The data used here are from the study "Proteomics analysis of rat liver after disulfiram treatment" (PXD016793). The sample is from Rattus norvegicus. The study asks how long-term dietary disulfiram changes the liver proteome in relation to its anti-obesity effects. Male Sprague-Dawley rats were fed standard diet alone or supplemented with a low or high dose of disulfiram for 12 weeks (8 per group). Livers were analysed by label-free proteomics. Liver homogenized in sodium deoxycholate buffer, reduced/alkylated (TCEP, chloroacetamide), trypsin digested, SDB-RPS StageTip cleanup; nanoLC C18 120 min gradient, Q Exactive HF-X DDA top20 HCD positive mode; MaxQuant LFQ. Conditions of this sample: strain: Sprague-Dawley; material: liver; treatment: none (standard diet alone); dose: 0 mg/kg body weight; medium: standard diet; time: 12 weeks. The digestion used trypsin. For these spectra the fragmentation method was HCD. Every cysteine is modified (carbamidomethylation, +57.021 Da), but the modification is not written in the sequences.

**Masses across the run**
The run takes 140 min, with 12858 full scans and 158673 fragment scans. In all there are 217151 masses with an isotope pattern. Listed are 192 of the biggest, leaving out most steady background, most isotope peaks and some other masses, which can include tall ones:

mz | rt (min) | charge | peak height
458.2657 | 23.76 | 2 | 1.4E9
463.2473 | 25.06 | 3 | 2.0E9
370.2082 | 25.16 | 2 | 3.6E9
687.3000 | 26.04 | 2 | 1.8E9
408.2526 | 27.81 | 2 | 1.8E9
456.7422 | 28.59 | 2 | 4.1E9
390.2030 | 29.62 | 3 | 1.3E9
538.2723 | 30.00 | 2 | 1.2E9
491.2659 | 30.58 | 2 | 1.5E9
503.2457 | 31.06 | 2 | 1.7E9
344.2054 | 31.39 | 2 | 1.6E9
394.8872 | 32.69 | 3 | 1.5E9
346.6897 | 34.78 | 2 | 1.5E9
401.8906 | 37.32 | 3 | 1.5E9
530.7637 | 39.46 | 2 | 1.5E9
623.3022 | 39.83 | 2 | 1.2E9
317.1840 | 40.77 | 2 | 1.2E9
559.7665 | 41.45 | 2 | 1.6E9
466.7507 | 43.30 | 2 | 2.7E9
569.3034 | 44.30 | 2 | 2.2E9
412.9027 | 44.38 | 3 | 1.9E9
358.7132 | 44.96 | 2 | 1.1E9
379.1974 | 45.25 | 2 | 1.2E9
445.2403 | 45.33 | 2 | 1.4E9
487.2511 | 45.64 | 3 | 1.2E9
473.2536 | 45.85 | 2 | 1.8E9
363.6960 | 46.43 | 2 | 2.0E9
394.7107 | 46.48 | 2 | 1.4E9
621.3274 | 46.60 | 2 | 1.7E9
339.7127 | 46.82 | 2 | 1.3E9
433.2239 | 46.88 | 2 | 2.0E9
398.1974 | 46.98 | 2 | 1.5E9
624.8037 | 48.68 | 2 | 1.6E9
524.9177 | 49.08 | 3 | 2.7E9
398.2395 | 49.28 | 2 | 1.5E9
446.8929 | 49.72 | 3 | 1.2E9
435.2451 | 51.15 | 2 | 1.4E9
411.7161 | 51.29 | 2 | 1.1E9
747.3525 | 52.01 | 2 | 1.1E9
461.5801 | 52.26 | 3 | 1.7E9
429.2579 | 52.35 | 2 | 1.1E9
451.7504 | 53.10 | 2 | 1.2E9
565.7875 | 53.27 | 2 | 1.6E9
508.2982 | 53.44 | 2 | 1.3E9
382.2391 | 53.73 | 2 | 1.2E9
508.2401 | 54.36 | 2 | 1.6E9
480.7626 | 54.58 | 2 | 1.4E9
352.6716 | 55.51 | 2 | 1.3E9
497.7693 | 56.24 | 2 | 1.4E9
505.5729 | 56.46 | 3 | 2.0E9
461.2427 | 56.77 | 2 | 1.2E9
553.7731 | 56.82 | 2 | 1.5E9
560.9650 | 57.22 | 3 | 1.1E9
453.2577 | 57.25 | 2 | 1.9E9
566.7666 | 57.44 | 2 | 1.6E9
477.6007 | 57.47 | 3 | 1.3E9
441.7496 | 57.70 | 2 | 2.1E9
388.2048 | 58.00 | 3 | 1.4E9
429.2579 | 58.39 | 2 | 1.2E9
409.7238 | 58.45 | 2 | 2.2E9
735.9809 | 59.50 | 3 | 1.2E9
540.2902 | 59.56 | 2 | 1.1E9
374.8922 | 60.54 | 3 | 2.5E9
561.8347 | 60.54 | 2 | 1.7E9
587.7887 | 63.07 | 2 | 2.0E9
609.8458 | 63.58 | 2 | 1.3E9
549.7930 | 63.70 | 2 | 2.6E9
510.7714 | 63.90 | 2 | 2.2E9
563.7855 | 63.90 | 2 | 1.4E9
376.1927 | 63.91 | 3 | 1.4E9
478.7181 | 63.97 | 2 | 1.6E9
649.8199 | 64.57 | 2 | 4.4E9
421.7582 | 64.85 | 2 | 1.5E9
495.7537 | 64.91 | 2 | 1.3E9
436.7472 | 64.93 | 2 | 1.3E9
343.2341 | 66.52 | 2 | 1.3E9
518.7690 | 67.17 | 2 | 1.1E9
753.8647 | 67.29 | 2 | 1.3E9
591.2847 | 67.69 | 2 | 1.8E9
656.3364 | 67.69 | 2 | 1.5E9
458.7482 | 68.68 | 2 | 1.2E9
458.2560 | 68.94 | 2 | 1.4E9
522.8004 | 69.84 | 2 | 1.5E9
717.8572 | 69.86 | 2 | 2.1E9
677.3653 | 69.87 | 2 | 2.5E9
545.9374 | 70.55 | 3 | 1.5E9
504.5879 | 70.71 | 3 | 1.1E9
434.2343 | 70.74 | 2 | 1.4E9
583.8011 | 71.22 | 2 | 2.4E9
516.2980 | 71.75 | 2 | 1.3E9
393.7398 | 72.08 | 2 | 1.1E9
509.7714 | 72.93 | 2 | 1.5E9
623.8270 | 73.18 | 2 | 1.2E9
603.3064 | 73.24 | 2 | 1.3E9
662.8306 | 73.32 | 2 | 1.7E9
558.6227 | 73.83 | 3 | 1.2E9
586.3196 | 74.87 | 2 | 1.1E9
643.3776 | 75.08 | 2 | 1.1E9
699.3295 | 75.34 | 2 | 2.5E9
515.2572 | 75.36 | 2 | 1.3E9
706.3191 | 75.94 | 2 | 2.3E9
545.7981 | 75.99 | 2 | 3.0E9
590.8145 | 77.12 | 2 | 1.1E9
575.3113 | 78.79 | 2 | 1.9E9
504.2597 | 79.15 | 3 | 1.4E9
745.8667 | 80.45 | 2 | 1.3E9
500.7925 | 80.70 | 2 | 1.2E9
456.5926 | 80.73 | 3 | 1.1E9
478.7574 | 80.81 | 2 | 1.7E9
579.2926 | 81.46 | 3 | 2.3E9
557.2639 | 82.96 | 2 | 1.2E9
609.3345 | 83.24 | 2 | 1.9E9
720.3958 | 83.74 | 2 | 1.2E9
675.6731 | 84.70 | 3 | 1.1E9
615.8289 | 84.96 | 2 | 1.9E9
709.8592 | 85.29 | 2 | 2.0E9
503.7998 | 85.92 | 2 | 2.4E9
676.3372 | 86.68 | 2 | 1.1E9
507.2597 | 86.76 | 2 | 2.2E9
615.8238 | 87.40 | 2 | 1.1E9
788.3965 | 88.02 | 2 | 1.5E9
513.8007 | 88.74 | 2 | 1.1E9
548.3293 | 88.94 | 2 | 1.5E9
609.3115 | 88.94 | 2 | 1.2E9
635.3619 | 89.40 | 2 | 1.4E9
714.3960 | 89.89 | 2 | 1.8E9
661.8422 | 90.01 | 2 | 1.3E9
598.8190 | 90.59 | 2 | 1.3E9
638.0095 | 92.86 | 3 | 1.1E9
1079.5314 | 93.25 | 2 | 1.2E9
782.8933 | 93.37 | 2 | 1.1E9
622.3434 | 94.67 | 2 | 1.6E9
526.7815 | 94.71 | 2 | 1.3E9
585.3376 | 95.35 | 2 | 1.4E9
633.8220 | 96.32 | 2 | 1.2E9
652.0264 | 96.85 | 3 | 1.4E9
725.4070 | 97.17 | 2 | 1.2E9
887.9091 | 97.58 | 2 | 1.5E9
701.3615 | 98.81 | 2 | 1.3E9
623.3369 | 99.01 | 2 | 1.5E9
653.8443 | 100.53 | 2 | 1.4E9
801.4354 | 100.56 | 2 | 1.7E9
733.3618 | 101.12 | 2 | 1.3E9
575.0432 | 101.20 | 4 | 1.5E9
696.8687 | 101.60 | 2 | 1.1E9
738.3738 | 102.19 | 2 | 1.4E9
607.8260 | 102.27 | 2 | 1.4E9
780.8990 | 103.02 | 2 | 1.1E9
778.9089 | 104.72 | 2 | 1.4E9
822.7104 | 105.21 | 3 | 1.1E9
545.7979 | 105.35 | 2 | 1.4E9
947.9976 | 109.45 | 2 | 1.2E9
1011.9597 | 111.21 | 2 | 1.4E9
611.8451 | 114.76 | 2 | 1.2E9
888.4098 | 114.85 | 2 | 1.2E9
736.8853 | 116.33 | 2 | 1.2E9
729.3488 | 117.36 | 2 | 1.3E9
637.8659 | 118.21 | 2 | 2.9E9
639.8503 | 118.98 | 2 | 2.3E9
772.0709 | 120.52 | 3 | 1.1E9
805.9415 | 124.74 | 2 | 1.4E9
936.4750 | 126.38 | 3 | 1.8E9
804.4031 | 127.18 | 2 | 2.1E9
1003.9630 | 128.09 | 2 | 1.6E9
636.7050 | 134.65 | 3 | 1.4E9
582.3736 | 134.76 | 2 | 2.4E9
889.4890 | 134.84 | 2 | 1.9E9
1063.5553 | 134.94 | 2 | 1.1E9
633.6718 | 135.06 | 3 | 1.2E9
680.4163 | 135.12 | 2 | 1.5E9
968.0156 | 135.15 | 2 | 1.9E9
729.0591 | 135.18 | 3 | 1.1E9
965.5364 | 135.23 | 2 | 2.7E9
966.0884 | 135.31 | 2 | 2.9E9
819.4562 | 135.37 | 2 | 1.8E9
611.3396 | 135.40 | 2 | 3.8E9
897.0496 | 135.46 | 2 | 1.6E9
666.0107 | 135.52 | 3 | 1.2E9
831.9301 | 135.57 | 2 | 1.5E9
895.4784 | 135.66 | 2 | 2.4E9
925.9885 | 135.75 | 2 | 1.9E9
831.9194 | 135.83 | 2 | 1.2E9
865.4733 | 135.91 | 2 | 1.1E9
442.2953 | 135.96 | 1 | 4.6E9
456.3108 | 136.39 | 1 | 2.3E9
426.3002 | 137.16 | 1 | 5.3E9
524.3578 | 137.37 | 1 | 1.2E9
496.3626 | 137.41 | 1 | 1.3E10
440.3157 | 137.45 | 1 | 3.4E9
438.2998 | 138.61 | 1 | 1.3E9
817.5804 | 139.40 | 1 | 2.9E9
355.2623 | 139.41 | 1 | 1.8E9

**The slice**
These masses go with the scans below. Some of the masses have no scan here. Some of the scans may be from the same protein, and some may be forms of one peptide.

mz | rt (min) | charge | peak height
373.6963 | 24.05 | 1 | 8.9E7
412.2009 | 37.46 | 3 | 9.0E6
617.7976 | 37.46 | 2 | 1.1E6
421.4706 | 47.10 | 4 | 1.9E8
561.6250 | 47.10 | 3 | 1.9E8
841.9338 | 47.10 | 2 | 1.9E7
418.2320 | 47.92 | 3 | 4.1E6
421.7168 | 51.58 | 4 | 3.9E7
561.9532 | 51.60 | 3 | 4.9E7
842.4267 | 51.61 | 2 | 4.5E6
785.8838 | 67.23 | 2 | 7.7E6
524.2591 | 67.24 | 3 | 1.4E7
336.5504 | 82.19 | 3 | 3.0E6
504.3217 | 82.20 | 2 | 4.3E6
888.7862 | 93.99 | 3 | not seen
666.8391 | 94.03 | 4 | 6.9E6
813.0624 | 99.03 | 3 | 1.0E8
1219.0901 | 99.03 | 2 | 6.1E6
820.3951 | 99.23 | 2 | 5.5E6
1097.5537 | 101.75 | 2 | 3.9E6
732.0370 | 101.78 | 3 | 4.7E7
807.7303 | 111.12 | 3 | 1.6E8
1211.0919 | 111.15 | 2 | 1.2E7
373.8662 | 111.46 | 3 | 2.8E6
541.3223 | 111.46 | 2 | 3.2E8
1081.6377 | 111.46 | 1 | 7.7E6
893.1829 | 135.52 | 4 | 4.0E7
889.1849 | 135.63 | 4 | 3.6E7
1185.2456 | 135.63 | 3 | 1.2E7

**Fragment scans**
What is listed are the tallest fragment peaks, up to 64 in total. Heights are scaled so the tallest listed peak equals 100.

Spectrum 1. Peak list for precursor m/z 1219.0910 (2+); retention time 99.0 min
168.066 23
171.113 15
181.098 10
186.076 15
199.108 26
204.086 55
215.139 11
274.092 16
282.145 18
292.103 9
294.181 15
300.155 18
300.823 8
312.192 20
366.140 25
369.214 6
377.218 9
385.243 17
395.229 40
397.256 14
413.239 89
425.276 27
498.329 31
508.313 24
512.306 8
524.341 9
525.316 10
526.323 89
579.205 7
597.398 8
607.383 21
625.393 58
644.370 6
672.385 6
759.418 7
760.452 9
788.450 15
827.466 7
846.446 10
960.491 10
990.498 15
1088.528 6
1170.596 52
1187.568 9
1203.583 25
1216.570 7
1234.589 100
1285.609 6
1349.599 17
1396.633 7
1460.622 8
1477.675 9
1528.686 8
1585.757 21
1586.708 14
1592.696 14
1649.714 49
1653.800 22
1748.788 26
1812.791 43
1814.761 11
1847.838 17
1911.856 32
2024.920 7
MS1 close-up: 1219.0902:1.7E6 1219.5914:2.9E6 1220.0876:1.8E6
Sequence: TPTLIVYGDQDPM[Oxidation]GSSSFQHLK
Estimated confidence: 0.99
Runners-up: none close
Protein: Putative protein-lysine deacylase ABHD14B (Abhd14b, Q6DGG1)
Identified fragments: a2 at 171.113, b2-H2O at 181.098, b2 at 199.108, int. TL at 215.139, b3-H2O at 282.145, int. PTL-H2O at 294.181, b3 at 300.155, int. PTL at 312.192, a4 at 385.243, b4-H2O at 395.229, y3 at 397.256, b4 at 413.239, int. PTLI at 425.276, a5 at 498.329, b5-H2O at 508.313, int. PTLIV at 524.341, y4 at 525.316, b5 at 526.323, a6 at 597.398, b6-H2O at 607.383, b6 at 625.393, y5 at 672.385, y6 at 759.418, b7 at 788.450, b8-H2O at 827.466, y7 at 846.446, b9 at 960.491, y9 at 990.498, y11-CH4SO at 1170.596, b11 at 1203.583, y11-H2O at 1216.570, y11 at 1234.589, y12-CH4SO at 1285.609, y12 at 1349.599, y13 at 1477.675, y14 at 1592.696, y15 at 1649.714, b17-NH3 at 1748.788, y16 at 1812.791, y17 at 1911.856, y18 at 2024.920

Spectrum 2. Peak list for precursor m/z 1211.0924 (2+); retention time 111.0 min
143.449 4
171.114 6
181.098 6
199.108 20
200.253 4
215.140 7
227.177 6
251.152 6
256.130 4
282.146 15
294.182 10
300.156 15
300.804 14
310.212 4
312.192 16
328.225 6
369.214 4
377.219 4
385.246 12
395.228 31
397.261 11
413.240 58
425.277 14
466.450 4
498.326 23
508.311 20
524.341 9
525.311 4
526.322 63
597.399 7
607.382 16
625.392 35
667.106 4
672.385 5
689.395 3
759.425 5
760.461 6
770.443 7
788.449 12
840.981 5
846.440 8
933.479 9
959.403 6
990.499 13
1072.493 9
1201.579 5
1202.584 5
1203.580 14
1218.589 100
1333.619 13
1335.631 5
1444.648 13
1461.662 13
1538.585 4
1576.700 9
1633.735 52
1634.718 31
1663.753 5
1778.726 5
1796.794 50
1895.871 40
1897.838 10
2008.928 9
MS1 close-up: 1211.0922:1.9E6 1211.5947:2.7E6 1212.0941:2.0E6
Against scan 1, the neutral mass is about 16.00 Da lighter. Shared peaks include scan 1's b7, b11, y3, y4, y5, y6, y7 and y9. Shifted by that mass: that scan's y11 to 1218.589, y12 to 1333.619, y13 to 1461.662, y14 to 1576.700, y15 to 1633.735.
Sequence: TPTLIVYGDQDPMGSSSFQHLK
Estimated confidence: 0.99
Runners-up: none close
Protein: Putative protein-lysine deacylase ABHD14B (Abhd14b, Q6DGG1)
Identified fragments: a2 at 171.114, b2-H2O at 181.098, b2 at 199.108, int. TL at 215.140, int. LI at 227.177, int. HL at 251.152, b3-H2O at 282.146, int. PTL-H2O at 294.182, b3 at 300.156, int. TLI-H2O at 310.212, int. PTL at 312.192, int. TLI at 328.225, a4 at 385.246, b4-H2O at 395.228, y3 at 397.261, b4 at 413.240, int. PTLI at 425.277, a5 at 498.326, b5-H2O at 508.311, int. PTLIV at 524.341, y4 at 525.311, b5 at 526.322, a6 at 597.399, b6-H2O at 607.382, b6 at 625.392, y5 at 672.385, y6 at 759.425, a7 at 760.461, b7-H2O at 770.443, b7 at 788.449, y7 at 846.440, y8 at 933.479, y9 at 990.499, b20-H2O²⁺ at 1072.493, y11-NH3 at 1201.579, precursor-NH3²⁺ at 1202.584, b11 at 1203.580, y11 at 1218.589, y12 at 1333.619, y13-NH3 at 1444.648, y13 at 1461.662, y14 at 1576.700, y15 at 1633.735, y16 at 1796.794, y17 at 1895.871, y18 at 2008.928

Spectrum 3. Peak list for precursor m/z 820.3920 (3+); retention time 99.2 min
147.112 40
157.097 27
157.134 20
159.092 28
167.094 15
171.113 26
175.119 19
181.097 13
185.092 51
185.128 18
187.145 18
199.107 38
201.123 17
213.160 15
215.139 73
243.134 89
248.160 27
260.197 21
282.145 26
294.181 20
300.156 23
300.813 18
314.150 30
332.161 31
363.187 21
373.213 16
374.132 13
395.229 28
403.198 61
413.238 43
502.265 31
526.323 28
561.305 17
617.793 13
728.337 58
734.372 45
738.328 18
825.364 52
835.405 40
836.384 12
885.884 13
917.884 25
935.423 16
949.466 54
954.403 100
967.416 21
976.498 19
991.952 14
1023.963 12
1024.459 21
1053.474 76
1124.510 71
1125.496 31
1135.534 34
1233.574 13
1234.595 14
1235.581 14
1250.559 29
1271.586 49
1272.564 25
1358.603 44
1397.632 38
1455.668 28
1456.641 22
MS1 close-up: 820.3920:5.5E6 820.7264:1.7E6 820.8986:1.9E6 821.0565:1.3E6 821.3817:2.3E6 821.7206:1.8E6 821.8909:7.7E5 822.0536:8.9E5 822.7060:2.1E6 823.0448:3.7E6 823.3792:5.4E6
Sequence: TPTLIVYGDQDPM[Oxidation]GSSSFQHLK plus a sodium ion in place of a proton (+21.982 Da), site not determined
Estimated confidence: 0.35
Runners-up: other 0.65
Protein: Putative protein-lysine deacylase ABHD14B (Abhd14b, Q6DGG1), if the peptide is right
Identified fragments: y1 at 147.112, a2 at 171.113, b2-H2O at 181.097, b2 at 199.107, y2 at 260.197, b3-H2O at 282.145, b3 at 300.156, b4-H2O at 395.229, b4 at 413.238, b5 at 526.323, y11²⁺ at 617.793, y16-CH4SO²⁺ at 885.884, y16²⁺ at 917.884, y17-CH4SO²⁺ at 935.423, y17²⁺ at 967.416, y18²⁺ at 1023.963, y18²⁺+i at 1024.459, y11 at 1234.595

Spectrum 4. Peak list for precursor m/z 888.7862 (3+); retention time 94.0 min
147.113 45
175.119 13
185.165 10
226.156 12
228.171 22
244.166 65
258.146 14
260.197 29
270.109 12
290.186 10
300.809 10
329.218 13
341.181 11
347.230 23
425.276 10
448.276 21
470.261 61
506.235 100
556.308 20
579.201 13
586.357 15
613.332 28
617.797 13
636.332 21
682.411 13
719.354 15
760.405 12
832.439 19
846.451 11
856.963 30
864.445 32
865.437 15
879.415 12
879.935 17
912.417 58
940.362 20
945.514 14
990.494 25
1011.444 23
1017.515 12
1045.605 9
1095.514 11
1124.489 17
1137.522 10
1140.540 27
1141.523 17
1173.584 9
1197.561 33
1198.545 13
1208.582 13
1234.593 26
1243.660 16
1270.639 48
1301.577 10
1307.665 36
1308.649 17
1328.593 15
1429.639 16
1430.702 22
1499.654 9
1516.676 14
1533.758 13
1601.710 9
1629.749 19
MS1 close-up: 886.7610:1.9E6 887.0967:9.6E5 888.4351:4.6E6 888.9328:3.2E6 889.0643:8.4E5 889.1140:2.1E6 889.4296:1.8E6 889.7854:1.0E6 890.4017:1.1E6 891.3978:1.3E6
Relative to scan 1, this peptide measures about 227.17 Da heavier. The peaks in common include that scan's y7, y9 and y11.
Sequence: VKTPTLIVYGDQDPM[Oxidation]GSSSFQHLK
Estimated confidence: 0.90
Runners-up: none close
Protein: Putative protein-lysine deacylase ABHD14B (Abhd14b, Q6DGG1)
Identified fragments: y1 at 147.113, b2 at 228.171, y2 at 260.197, b3 at 329.218, y11²⁺ at 617.797, y7 at 846.451, y9 at 990.494, y10 at 1137.522, y11 at 1234.593

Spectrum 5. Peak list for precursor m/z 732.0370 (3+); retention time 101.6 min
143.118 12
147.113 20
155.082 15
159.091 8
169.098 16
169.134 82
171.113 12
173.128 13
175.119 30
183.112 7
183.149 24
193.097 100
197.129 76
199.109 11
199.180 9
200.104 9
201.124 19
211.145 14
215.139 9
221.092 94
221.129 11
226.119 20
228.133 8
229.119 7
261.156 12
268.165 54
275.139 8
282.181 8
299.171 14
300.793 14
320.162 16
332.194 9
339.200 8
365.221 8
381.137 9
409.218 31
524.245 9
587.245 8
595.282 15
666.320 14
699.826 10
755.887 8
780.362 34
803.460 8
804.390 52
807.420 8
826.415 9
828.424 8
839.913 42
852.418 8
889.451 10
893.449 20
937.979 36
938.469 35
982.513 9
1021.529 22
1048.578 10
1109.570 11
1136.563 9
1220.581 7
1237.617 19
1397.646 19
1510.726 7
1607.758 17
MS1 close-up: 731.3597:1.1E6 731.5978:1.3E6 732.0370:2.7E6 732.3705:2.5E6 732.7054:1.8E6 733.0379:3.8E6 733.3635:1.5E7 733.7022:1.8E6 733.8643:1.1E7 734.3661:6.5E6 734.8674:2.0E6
Sequence: GYVPVAPICTDKINAADYAR
Estimated confidence: 0.99
Runners-up: none close
Protein: Putative protein-lysine deacylase ABHD14B (Abhd14b, Q6DGG1)
Identified fragments: int. VA-CO at 143.118, int. AP at 169.098, int. VP-CO at 169.134, int. VA at 171.113, y1 at 175.119, int. PI-CO at 183.149, a2 at 193.097, int. VP at 197.129, int. PI at 211.145, b2 at 221.092, int. IN at 228.133, int. PVA at 268.165, int. API at 282.181, int. INA at 299.171, b3 at 320.162, y3 at 409.218, y4 at 524.245, int. PICTD at 587.245, y5 at 595.282, y6 at 666.320, b14-H2O²⁺ at 755.887, y7 at 780.362, y14²⁺ at 804.390, y15²⁺ at 839.913, y16²⁺ at 889.451, y8 at 893.449, y17²⁺ at 937.979, y9 at 1021.529, y10 at 1136.563, y11-NH3 at 1220.581, y11 at 1237.617, y12 at 1397.646, y13 at 1510.726

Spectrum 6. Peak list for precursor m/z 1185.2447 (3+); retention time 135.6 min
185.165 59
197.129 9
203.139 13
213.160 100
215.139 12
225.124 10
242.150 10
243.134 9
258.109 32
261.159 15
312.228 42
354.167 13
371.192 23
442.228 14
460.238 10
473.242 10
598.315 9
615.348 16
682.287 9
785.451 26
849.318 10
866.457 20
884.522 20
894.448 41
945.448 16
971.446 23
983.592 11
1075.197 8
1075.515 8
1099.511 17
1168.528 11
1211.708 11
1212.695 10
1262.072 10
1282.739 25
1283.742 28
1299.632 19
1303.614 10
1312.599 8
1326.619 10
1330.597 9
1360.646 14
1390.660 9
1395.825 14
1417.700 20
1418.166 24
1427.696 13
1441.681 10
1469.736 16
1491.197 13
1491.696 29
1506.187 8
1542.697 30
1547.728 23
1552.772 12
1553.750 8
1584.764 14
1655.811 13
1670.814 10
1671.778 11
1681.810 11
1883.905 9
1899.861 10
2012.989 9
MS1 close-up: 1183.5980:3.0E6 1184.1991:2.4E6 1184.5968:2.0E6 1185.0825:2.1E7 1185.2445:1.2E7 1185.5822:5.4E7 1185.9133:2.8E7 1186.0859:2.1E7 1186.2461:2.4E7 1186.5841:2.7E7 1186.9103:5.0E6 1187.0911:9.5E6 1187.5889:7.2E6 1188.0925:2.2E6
Sequence: VLVMEGAGHPCYLDKPDEWHTGLLDFLQELA
Estimated confidence: 0.90
Runners-up: none close
Protein: Putative protein-lysine deacylase ABHD14B (Abhd14b, Q6DGG1)
Identified fragments: a2 at 185.165, y2 at 203.139, b2 at 213.160, int. EL-CO at 215.139, int. EL-H2O at 225.124, int. LQ at 242.150, int. EL at 243.134, int. QE at 258.109, int. FL at 261.159, b3 at 312.228, int. LQE at 371.192, y4-H2O at 442.228, y4 at 460.238, int. LVME at 473.242, a9 at 866.457, b9 at 894.448, b19²⁺ at 1099.511, b23²⁺ at 1303.614, y23-NH3²⁺ at 1390.660, b13 at 1427.696, b26²⁺ at 1491.197, y26²⁺ at 1491.696, b14 at 1542.697, b27²⁺ at 1547.728, b15 at 1670.814, y16 at 1883.905

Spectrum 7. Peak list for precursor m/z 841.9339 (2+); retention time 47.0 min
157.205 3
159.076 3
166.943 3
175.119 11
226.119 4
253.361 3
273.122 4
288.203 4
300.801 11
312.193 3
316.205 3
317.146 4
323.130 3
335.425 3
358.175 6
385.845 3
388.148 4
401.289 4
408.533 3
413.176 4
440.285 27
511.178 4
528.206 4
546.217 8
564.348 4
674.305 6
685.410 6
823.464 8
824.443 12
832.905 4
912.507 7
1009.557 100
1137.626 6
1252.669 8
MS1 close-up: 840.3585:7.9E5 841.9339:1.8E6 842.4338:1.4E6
Sequence: ASGTNDKPGGPHYILR
Estimated confidence: 0.99
Runners-up: none close
Protein: Multifunctional fusion protein (Aldh4a1, B4F768)
Identified fragments: b2 at 159.076, y1 at 175.119, y2 at 288.203, b4 at 317.146, int. NDK at 358.175, int. GTND at 388.148, y3 at 401.289, b5-H2O at 413.176, b6-H2O at 528.206, b6 at 546.217, y4 at 564.348, b7 at 674.305, y8 at 912.507, y9 at 1009.557, y11 at 1252.669

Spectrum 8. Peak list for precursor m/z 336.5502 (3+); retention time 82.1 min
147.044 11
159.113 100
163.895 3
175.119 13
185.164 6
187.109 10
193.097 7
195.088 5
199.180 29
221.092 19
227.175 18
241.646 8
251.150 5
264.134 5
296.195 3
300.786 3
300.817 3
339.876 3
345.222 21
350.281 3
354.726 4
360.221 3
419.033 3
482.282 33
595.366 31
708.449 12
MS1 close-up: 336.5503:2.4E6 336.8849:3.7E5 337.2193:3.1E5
Sequence: SVLLLHGIR
Estimated confidence: 0.99
Runners-up: none close
Protein: Putative protein-lysine deacylase ABHD14B (Abhd14b, Q6DGG1)
Identified fragments: a2 at 159.113, y1 at 175.119, b2 at 187.109, int. HG at 195.088, int. LL-CO at 199.180, int. LL at 227.175, y4²⁺ at 241.646, int. LH at 251.150, y3 at 345.222, y6²⁺ at 354.726, y4 at 482.282, y5 at 595.366, y6 at 708.449

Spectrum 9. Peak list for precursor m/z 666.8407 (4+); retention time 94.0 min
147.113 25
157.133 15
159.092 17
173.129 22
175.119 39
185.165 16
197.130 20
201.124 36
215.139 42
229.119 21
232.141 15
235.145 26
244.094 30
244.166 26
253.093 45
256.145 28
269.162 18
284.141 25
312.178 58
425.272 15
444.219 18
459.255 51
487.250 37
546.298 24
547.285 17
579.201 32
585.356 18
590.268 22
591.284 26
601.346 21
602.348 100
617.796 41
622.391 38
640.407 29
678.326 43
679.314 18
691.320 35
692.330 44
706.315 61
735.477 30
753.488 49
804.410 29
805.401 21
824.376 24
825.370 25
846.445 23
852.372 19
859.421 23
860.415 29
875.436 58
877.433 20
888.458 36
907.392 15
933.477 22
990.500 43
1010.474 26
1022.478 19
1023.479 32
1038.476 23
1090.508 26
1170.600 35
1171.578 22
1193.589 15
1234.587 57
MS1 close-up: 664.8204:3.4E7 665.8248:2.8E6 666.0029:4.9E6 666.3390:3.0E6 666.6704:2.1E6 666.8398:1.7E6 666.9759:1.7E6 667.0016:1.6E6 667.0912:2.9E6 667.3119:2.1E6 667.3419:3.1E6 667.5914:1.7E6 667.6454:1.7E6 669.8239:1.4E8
Same neutral mass as scan 4, in a different charge state and at about the same time. Shared peaks include that scan's y1, y7, y9, y11 and y11²⁺.
Sequence: VKTPTLIVYGDQDPM[Oxidation]GSSSFQHLK
Estimated confidence: 0.90
Runners-up: none close
Protein: Putative protein-lysine deacylase ABHD14B (Abhd14b, Q6DGG1)
Identified fragments: y1 at 147.113, y11²⁺ at 617.796, b6-H2O at 622.391, b6 at 640.407, b7-H2O at 735.477, b7 at 753.488, y15²⁺ at 825.370, y7 at 846.445, y8 at 933.477, y9 at 990.500, y11 at 1234.587

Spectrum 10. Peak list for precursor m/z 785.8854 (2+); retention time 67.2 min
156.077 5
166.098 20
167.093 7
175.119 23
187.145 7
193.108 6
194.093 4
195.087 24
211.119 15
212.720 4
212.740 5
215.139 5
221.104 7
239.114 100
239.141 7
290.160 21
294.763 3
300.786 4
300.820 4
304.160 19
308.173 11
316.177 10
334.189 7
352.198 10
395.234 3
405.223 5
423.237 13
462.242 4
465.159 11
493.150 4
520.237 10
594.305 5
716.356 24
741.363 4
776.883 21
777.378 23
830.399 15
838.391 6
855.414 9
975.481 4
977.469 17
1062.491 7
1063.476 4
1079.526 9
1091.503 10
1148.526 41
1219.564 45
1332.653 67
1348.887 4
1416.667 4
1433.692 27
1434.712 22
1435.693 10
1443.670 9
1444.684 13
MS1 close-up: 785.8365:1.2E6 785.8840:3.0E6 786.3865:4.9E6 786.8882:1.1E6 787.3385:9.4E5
Sequence: HTLAGNFNPVSEER
Estimated confidence: 0.99
Runners-up: none close
Protein: Cation-dependent mannose-6-phosphate receptor (M6pr, Q6AY20)
Identified fragments: y1 at 175.119, int. TL-CO at 187.145, a2 at 211.119, int. TL at 215.139, b2-H2O at 221.104, b2 at 239.114, y2 at 304.160, b3-H2O at 334.189, b3 at 352.198, b4-H2O at 405.223, b4 at 423.237, b5-H2O at 462.242, y4 at 520.237, b6 at 594.305, y6 at 716.356, b7 at 741.363, precursor-H2O²⁺ at 776.883, precursor-NH3²⁺ at 777.378, y7 at 830.399, b8-NH3 at 838.391, b8 at 855.414, y8 at 977.469, y9 at 1091.503, y10 at 1148.526, y11 at 1219.564, y12 at 1332.653, y13-NH3 at 1416.667, y13 at 1433.692

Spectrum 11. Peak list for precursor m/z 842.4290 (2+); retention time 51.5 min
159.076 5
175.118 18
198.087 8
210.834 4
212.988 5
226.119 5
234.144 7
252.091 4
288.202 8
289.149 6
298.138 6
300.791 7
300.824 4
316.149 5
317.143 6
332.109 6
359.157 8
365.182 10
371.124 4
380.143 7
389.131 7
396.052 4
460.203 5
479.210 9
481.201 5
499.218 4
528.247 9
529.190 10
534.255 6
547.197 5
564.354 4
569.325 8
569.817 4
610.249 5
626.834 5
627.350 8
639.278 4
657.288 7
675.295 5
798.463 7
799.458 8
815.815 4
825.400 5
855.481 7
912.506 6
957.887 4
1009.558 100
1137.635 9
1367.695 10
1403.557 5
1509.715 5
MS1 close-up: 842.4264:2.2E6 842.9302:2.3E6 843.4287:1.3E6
Relative to scan 7, the neutral mass is about 0.99 Da heavier. The peaks in common include that scan's b2, b4, y1, y2, y4, y8 and y9. Shifted by that mass: that scan's b6 to 547.197, b7 to 675.295.
Sequence: ASGTN[Deamidated]DKPGGPHYILR
Estimated confidence: 0.98
Runners-up: none close
Protein: Multifunctional fusion protein (Aldh4a1, B4F768)
Identified fragments: b2 at 159.076, y1 at 175.118, b3-H2O at 198.087, y2 at 288.202, a4 at 289.149, b4 at 317.143, int. TN[Deamidated]D at 332.109, int. N[Deamidated]DK at 359.157, int. GTN[Deamidated]D at 389.131, int. TN[Deamidated]DK at 460.203, b6-H2O at 529.190, b6 at 547.197, y4 at 564.354, y10²⁺ at 569.325, y11²⁺ at 626.834, b7-H2O at 657.288, b7 at 675.295, y6 at 798.463, y7 at 855.481, y8 at 912.506, y9 at 1009.558, y10 at 1137.635, y12 at 1367.695, b15 at 1509.715

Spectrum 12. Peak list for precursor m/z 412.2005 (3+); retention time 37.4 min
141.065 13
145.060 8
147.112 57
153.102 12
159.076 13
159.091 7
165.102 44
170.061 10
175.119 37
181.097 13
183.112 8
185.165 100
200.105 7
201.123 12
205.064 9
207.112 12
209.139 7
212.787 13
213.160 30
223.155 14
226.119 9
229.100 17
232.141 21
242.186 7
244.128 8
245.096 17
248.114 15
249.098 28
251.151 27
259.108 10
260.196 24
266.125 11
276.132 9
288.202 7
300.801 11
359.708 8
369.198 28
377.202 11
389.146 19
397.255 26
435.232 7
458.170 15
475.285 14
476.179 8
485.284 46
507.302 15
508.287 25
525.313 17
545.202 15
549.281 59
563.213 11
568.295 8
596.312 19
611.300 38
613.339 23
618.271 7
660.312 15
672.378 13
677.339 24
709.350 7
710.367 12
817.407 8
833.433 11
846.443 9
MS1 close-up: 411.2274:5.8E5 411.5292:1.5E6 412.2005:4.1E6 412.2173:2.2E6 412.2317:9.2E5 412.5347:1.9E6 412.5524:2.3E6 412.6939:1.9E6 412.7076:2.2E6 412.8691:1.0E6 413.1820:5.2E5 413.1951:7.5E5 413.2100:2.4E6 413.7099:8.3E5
Against scan 1, the neutral mass is about 1202.59 Da lighter. Recurring here: scan 1's y3, y4, y5 and y7.
Sequence: PM[Oxidation]GSSSFQHLK
Estimated confidence: 0.95
Runners-up: P[Oxidation]MGSSSFQHLK 0.05
Protein: Putative protein-lysine deacylase ABHD14B (Abhd14b, Q6DGG1)
Identified fragments for the leading candidate: y1 at 147.112, b2-CH4SO at 181.097, y2-H2O at 242.186, b2 at 245.096, y2 at 260.196, b4 at 389.146, y3 at 397.255, b5-H2O at 458.170, b5 at 476.179, y4-H2O at 507.302, y4-NH3 at 508.287, y4 at 525.313, b6-H2O at 545.202, b6 at 563.213, y5 at 672.378, y7 at 846.443

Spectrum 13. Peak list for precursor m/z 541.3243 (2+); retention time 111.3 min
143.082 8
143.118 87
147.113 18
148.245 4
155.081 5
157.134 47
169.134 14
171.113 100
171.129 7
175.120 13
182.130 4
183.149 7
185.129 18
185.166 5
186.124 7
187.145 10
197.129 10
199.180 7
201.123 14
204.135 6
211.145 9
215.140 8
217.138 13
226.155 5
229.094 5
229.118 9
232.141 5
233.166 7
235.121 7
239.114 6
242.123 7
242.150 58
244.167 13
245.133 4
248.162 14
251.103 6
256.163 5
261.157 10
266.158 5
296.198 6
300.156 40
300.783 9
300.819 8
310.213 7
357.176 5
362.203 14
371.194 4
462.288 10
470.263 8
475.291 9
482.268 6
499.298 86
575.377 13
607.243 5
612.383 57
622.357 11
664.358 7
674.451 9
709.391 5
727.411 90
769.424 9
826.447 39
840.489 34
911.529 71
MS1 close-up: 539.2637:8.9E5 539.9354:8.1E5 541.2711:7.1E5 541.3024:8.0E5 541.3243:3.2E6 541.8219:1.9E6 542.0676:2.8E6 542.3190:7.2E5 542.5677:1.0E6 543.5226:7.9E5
Sequence: AVAIDLPGLGR
Estimated confidence: 0.99
Runners-up: none close
Protein: Putative protein-lysine deacylase ABHD14B (Abhd14b, Q6DGG1)
Identified fragments: a2 at 143.118, int. PG at 155.081, int. AI-CO at 157.134, b2 at 171.113, y1 at 175.120, int. LP-CO at 183.149, int. AI at 185.129, int. ID-CO at 201.123, int. LP at 211.145, int. ID at 229.118, y2 at 232.141, b3 at 242.150, int. AID at 300.156, b5 at 470.263, y5-NH3 at 482.268, y5 at 499.298, y6 at 612.383, y7-H2O at 709.391, y7 at 727.411, y8 at 840.489, y9 at 911.529

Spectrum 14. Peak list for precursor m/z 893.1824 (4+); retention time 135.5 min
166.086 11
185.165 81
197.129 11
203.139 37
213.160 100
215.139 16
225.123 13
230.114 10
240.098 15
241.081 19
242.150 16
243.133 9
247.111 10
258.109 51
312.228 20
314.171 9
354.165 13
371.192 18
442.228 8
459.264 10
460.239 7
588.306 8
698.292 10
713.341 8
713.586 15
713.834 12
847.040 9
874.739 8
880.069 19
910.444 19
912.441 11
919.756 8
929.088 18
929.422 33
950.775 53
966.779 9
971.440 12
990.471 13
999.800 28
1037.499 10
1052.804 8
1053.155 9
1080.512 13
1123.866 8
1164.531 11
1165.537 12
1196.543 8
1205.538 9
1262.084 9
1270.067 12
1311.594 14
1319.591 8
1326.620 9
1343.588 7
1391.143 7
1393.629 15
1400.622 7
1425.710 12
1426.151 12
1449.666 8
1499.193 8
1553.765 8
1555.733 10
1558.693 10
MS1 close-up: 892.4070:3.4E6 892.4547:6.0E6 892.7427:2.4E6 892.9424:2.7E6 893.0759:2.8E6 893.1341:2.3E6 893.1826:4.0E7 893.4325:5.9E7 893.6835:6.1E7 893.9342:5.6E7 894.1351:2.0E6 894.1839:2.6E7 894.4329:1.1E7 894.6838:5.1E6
Against scan 6, this peptide measures about 15.99 Da heavier. Recurring here: that scan's b2, b3, y2 and y4. Moved by the same mass, divided by the ion's charge: that scan's b9 to 910.444, b14 to 1558.693, b23²⁺ to 1311.594, b26²⁺ to 1499.193, b27²⁺ to 1555.733.
Sequence: VLVM[Oxidation]EGAGHPCYLDKPDEWHTGLLDFLQELA
Estimated confidence: 0.90
Runners-up: none close
Protein: Putative protein-lysine deacylase ABHD14B (Abhd14b, Q6DGG1)
Identified fragments: a2 at 185.165, y2 at 203.139, b2 at 213.160, int. EL-CO at 215.139, int. EL-H2O at 225.123, int. QE-CO at 230.114, int. QE-H2O at 240.098, int. LQ at 242.150, int. EL at 243.133, int. VM[Oxidation] at 247.111, int. QE at 258.109, b3 at 312.228, y3-H2O at 314.171, int. LQE at 371.192, y4-H2O at 442.228, b4 at 459.264, y4 at 460.239, b5 at 588.306, b13-H2O²⁺ at 713.341, b23³⁺ at 874.739, b9 at 910.444, b24³⁺ at 912.441, b25³⁺ at 950.775, b26³⁺ at 999.800, b27³⁺ at 1037.499, b23²⁺ at 1311.594, b26²⁺ at 1499.193, b27²⁺ at 1555.733, b14 at 1558.693

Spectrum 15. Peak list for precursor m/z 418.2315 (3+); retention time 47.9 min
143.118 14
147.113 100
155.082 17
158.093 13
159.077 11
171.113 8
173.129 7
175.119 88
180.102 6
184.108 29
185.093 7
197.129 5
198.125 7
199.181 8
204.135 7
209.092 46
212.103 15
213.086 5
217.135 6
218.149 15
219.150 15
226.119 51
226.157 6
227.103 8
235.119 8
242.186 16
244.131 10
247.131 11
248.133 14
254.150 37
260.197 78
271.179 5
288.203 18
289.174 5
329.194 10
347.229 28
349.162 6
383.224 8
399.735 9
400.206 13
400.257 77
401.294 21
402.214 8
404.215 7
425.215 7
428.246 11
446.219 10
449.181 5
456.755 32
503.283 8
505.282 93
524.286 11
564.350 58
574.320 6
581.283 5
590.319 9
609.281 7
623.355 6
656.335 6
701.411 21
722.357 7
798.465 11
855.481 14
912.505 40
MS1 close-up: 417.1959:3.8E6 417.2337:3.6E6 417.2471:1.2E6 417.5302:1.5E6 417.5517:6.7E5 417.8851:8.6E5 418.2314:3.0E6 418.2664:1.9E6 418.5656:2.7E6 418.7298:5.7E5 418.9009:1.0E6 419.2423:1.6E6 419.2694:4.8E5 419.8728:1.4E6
Against scan 7, the neutral mass is about 430.18 Da lighter. Recurring here: scan 7's y1, y2, y4 and y8. Shifted by that mass: scan 7's b7 to 244.131 (b2 here).
Sequence: DKPGGPHYILR
Estimated confidence: 0.99
Runners-up: none close
Protein: Multifunctional fusion protein (Aldh4a1, B4F768)
Identified fragments: int. PG at 155.082, y1-NH3 at 158.093, y1 at 175.119, int. PGG at 212.103, b2-H2O at 226.119, int. KP at 226.157, b2-NH3 at 227.103, int. PH at 235.119, b2 at 244.131, y2-NH3 at 271.179, y2 at 288.203, int. GGPH at 349.162, y6²⁺ at 399.735, y7²⁺ at 428.246, int. PGGPH at 446.219, y8²⁺ at 456.755, y9²⁺ at 505.282, y4 at 564.350, int. PGGPHY at 609.281, y5 at 701.411, y6 at 798.465, y7 at 855.481, y8 at 912.505

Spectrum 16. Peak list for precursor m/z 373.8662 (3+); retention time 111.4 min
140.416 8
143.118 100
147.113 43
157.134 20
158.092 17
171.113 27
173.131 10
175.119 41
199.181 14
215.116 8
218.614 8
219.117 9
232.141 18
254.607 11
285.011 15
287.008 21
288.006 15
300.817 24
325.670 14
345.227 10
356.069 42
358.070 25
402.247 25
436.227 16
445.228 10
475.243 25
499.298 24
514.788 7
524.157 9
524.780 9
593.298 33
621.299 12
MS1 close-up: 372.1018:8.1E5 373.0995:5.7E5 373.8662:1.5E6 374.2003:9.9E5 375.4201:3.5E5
Compared with scan 13, the neutral mass is about 37.94 Da heavier. Recurring here: that scan's b2, y1, y2 and y5.
Sequence: AVAIDLPGLGR with a calcium ion in place of two protons (+37.947 Da); the site is not settled
Estimated confidence: 0.90
Runners-up: none close
Protein: Putative protein-lysine deacylase ABHD14B (Abhd14b, Q6DGG1)
Identified fragments: a2 at 143.118, y1-NH3 at 158.092, b2 at 171.113, y1 at 175.119, y2-NH3 at 215.116, y2 at 232.141, y3 at 345.227, y4 at 402.247, y9²⁺ at 475.243, y5 at 499.298, y10²⁺ at 524.780, a6 at 593.298, b6 at 621.299

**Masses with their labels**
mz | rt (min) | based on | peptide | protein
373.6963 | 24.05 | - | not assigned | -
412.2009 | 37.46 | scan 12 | PM[Oxidation]GSSSFQHLK (site uncertain) | Abhd14b
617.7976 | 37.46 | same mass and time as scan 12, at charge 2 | PM[Oxidation]GSSSFQHLK (site uncertain) | Abhd14b
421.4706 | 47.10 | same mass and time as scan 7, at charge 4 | ASGTNDKPGGPHYILR | Aldh4a1
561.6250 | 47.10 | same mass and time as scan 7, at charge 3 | ASGTNDKPGGPHYILR | Aldh4a1
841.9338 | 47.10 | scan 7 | ASGTNDKPGGPHYILR | Aldh4a1
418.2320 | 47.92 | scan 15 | DKPGGPHYILR | Aldh4a1
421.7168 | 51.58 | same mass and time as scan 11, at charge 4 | ASGTN[Deamidated]DKPGGPHYILR | Aldh4a1
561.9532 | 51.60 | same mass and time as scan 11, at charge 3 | ASGTN[Deamidated]DKPGGPHYILR | Aldh4a1
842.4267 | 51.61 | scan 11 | ASGTN[Deamidated]DKPGGPHYILR | Aldh4a1
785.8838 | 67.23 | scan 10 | HTLAGNFNPVSEER | M6pr
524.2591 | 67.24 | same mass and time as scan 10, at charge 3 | HTLAGNFNPVSEER | M6pr
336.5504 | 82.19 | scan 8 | SVLLLHGIR | Abhd14b
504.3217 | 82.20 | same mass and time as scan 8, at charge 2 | SVLLLHGIR | Abhd14b
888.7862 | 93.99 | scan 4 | VKTPTLIVYGDQDPM[Oxidation]GSSSFQHLK | Abhd14b
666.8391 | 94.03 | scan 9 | VKTPTLIVYGDQDPM[Oxidation]GSSSFQHLK | Abhd14b
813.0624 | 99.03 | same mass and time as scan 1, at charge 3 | TPTLIVYGDQDPM[Oxidation]GSSSFQHLK | Abhd14b
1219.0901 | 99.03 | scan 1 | TPTLIVYGDQDPM[Oxidation]GSSSFQHLK | Abhd14b
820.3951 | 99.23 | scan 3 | TPTLIVYGDQDPM[Oxidation]GSSSFQHLK with a sodium ion in place of a proton (+21.982 Da) (unlocalised) (only a guess) | Abhd14b, if the peptide is right
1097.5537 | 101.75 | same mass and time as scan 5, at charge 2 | GYVPVAPICTDKINAADYAR | Abhd14b
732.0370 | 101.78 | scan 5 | GYVPVAPICTDKINAADYAR | Abhd14b
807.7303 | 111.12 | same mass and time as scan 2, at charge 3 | TPTLIVYGDQDPMGSSSFQHLK | Abhd14b
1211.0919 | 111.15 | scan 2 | TPTLIVYGDQDPMGSSSFQHLK | Abhd14b
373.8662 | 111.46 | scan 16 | AVAIDLPGLGR with a calcium ion in place of two protons (+37.947 Da) (unlocalised) | Abhd14b
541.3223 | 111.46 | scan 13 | AVAIDLPGLGR | Abhd14b
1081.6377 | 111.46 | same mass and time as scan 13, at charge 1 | AVAIDLPGLGR | Abhd14b
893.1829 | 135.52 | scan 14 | VLVM[Oxidation]EGAGHPCYLDKPDEWHTGLLDFLQELA | Abhd14b
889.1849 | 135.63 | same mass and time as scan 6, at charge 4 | VLVMEGAGHPCYLDKPDEWHTGLLDFLQELA | Abhd14b
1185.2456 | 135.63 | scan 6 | VLVMEGAGHPCYLDKPDEWHTGLLDFLQELA | Abhd14b

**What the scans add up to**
- Scans 1, 2, 4, 5, 6, 8, 9, 12, 13, 14 and 16: 7 peptides of Putative protein-lysine deacylase ABHD14B (Abhd14b, Q6DGG1). These scans cover residues 34-42, 64-74, 130-173 and 180-210 of its 210 residues. Scan 3 may belong here too.
- Scans 7, 11 and 15: 2 peptides of Multifunctional fusion protein (Aldh4a1, B4F768). These scans cover residues 534-549 of its 572 residues.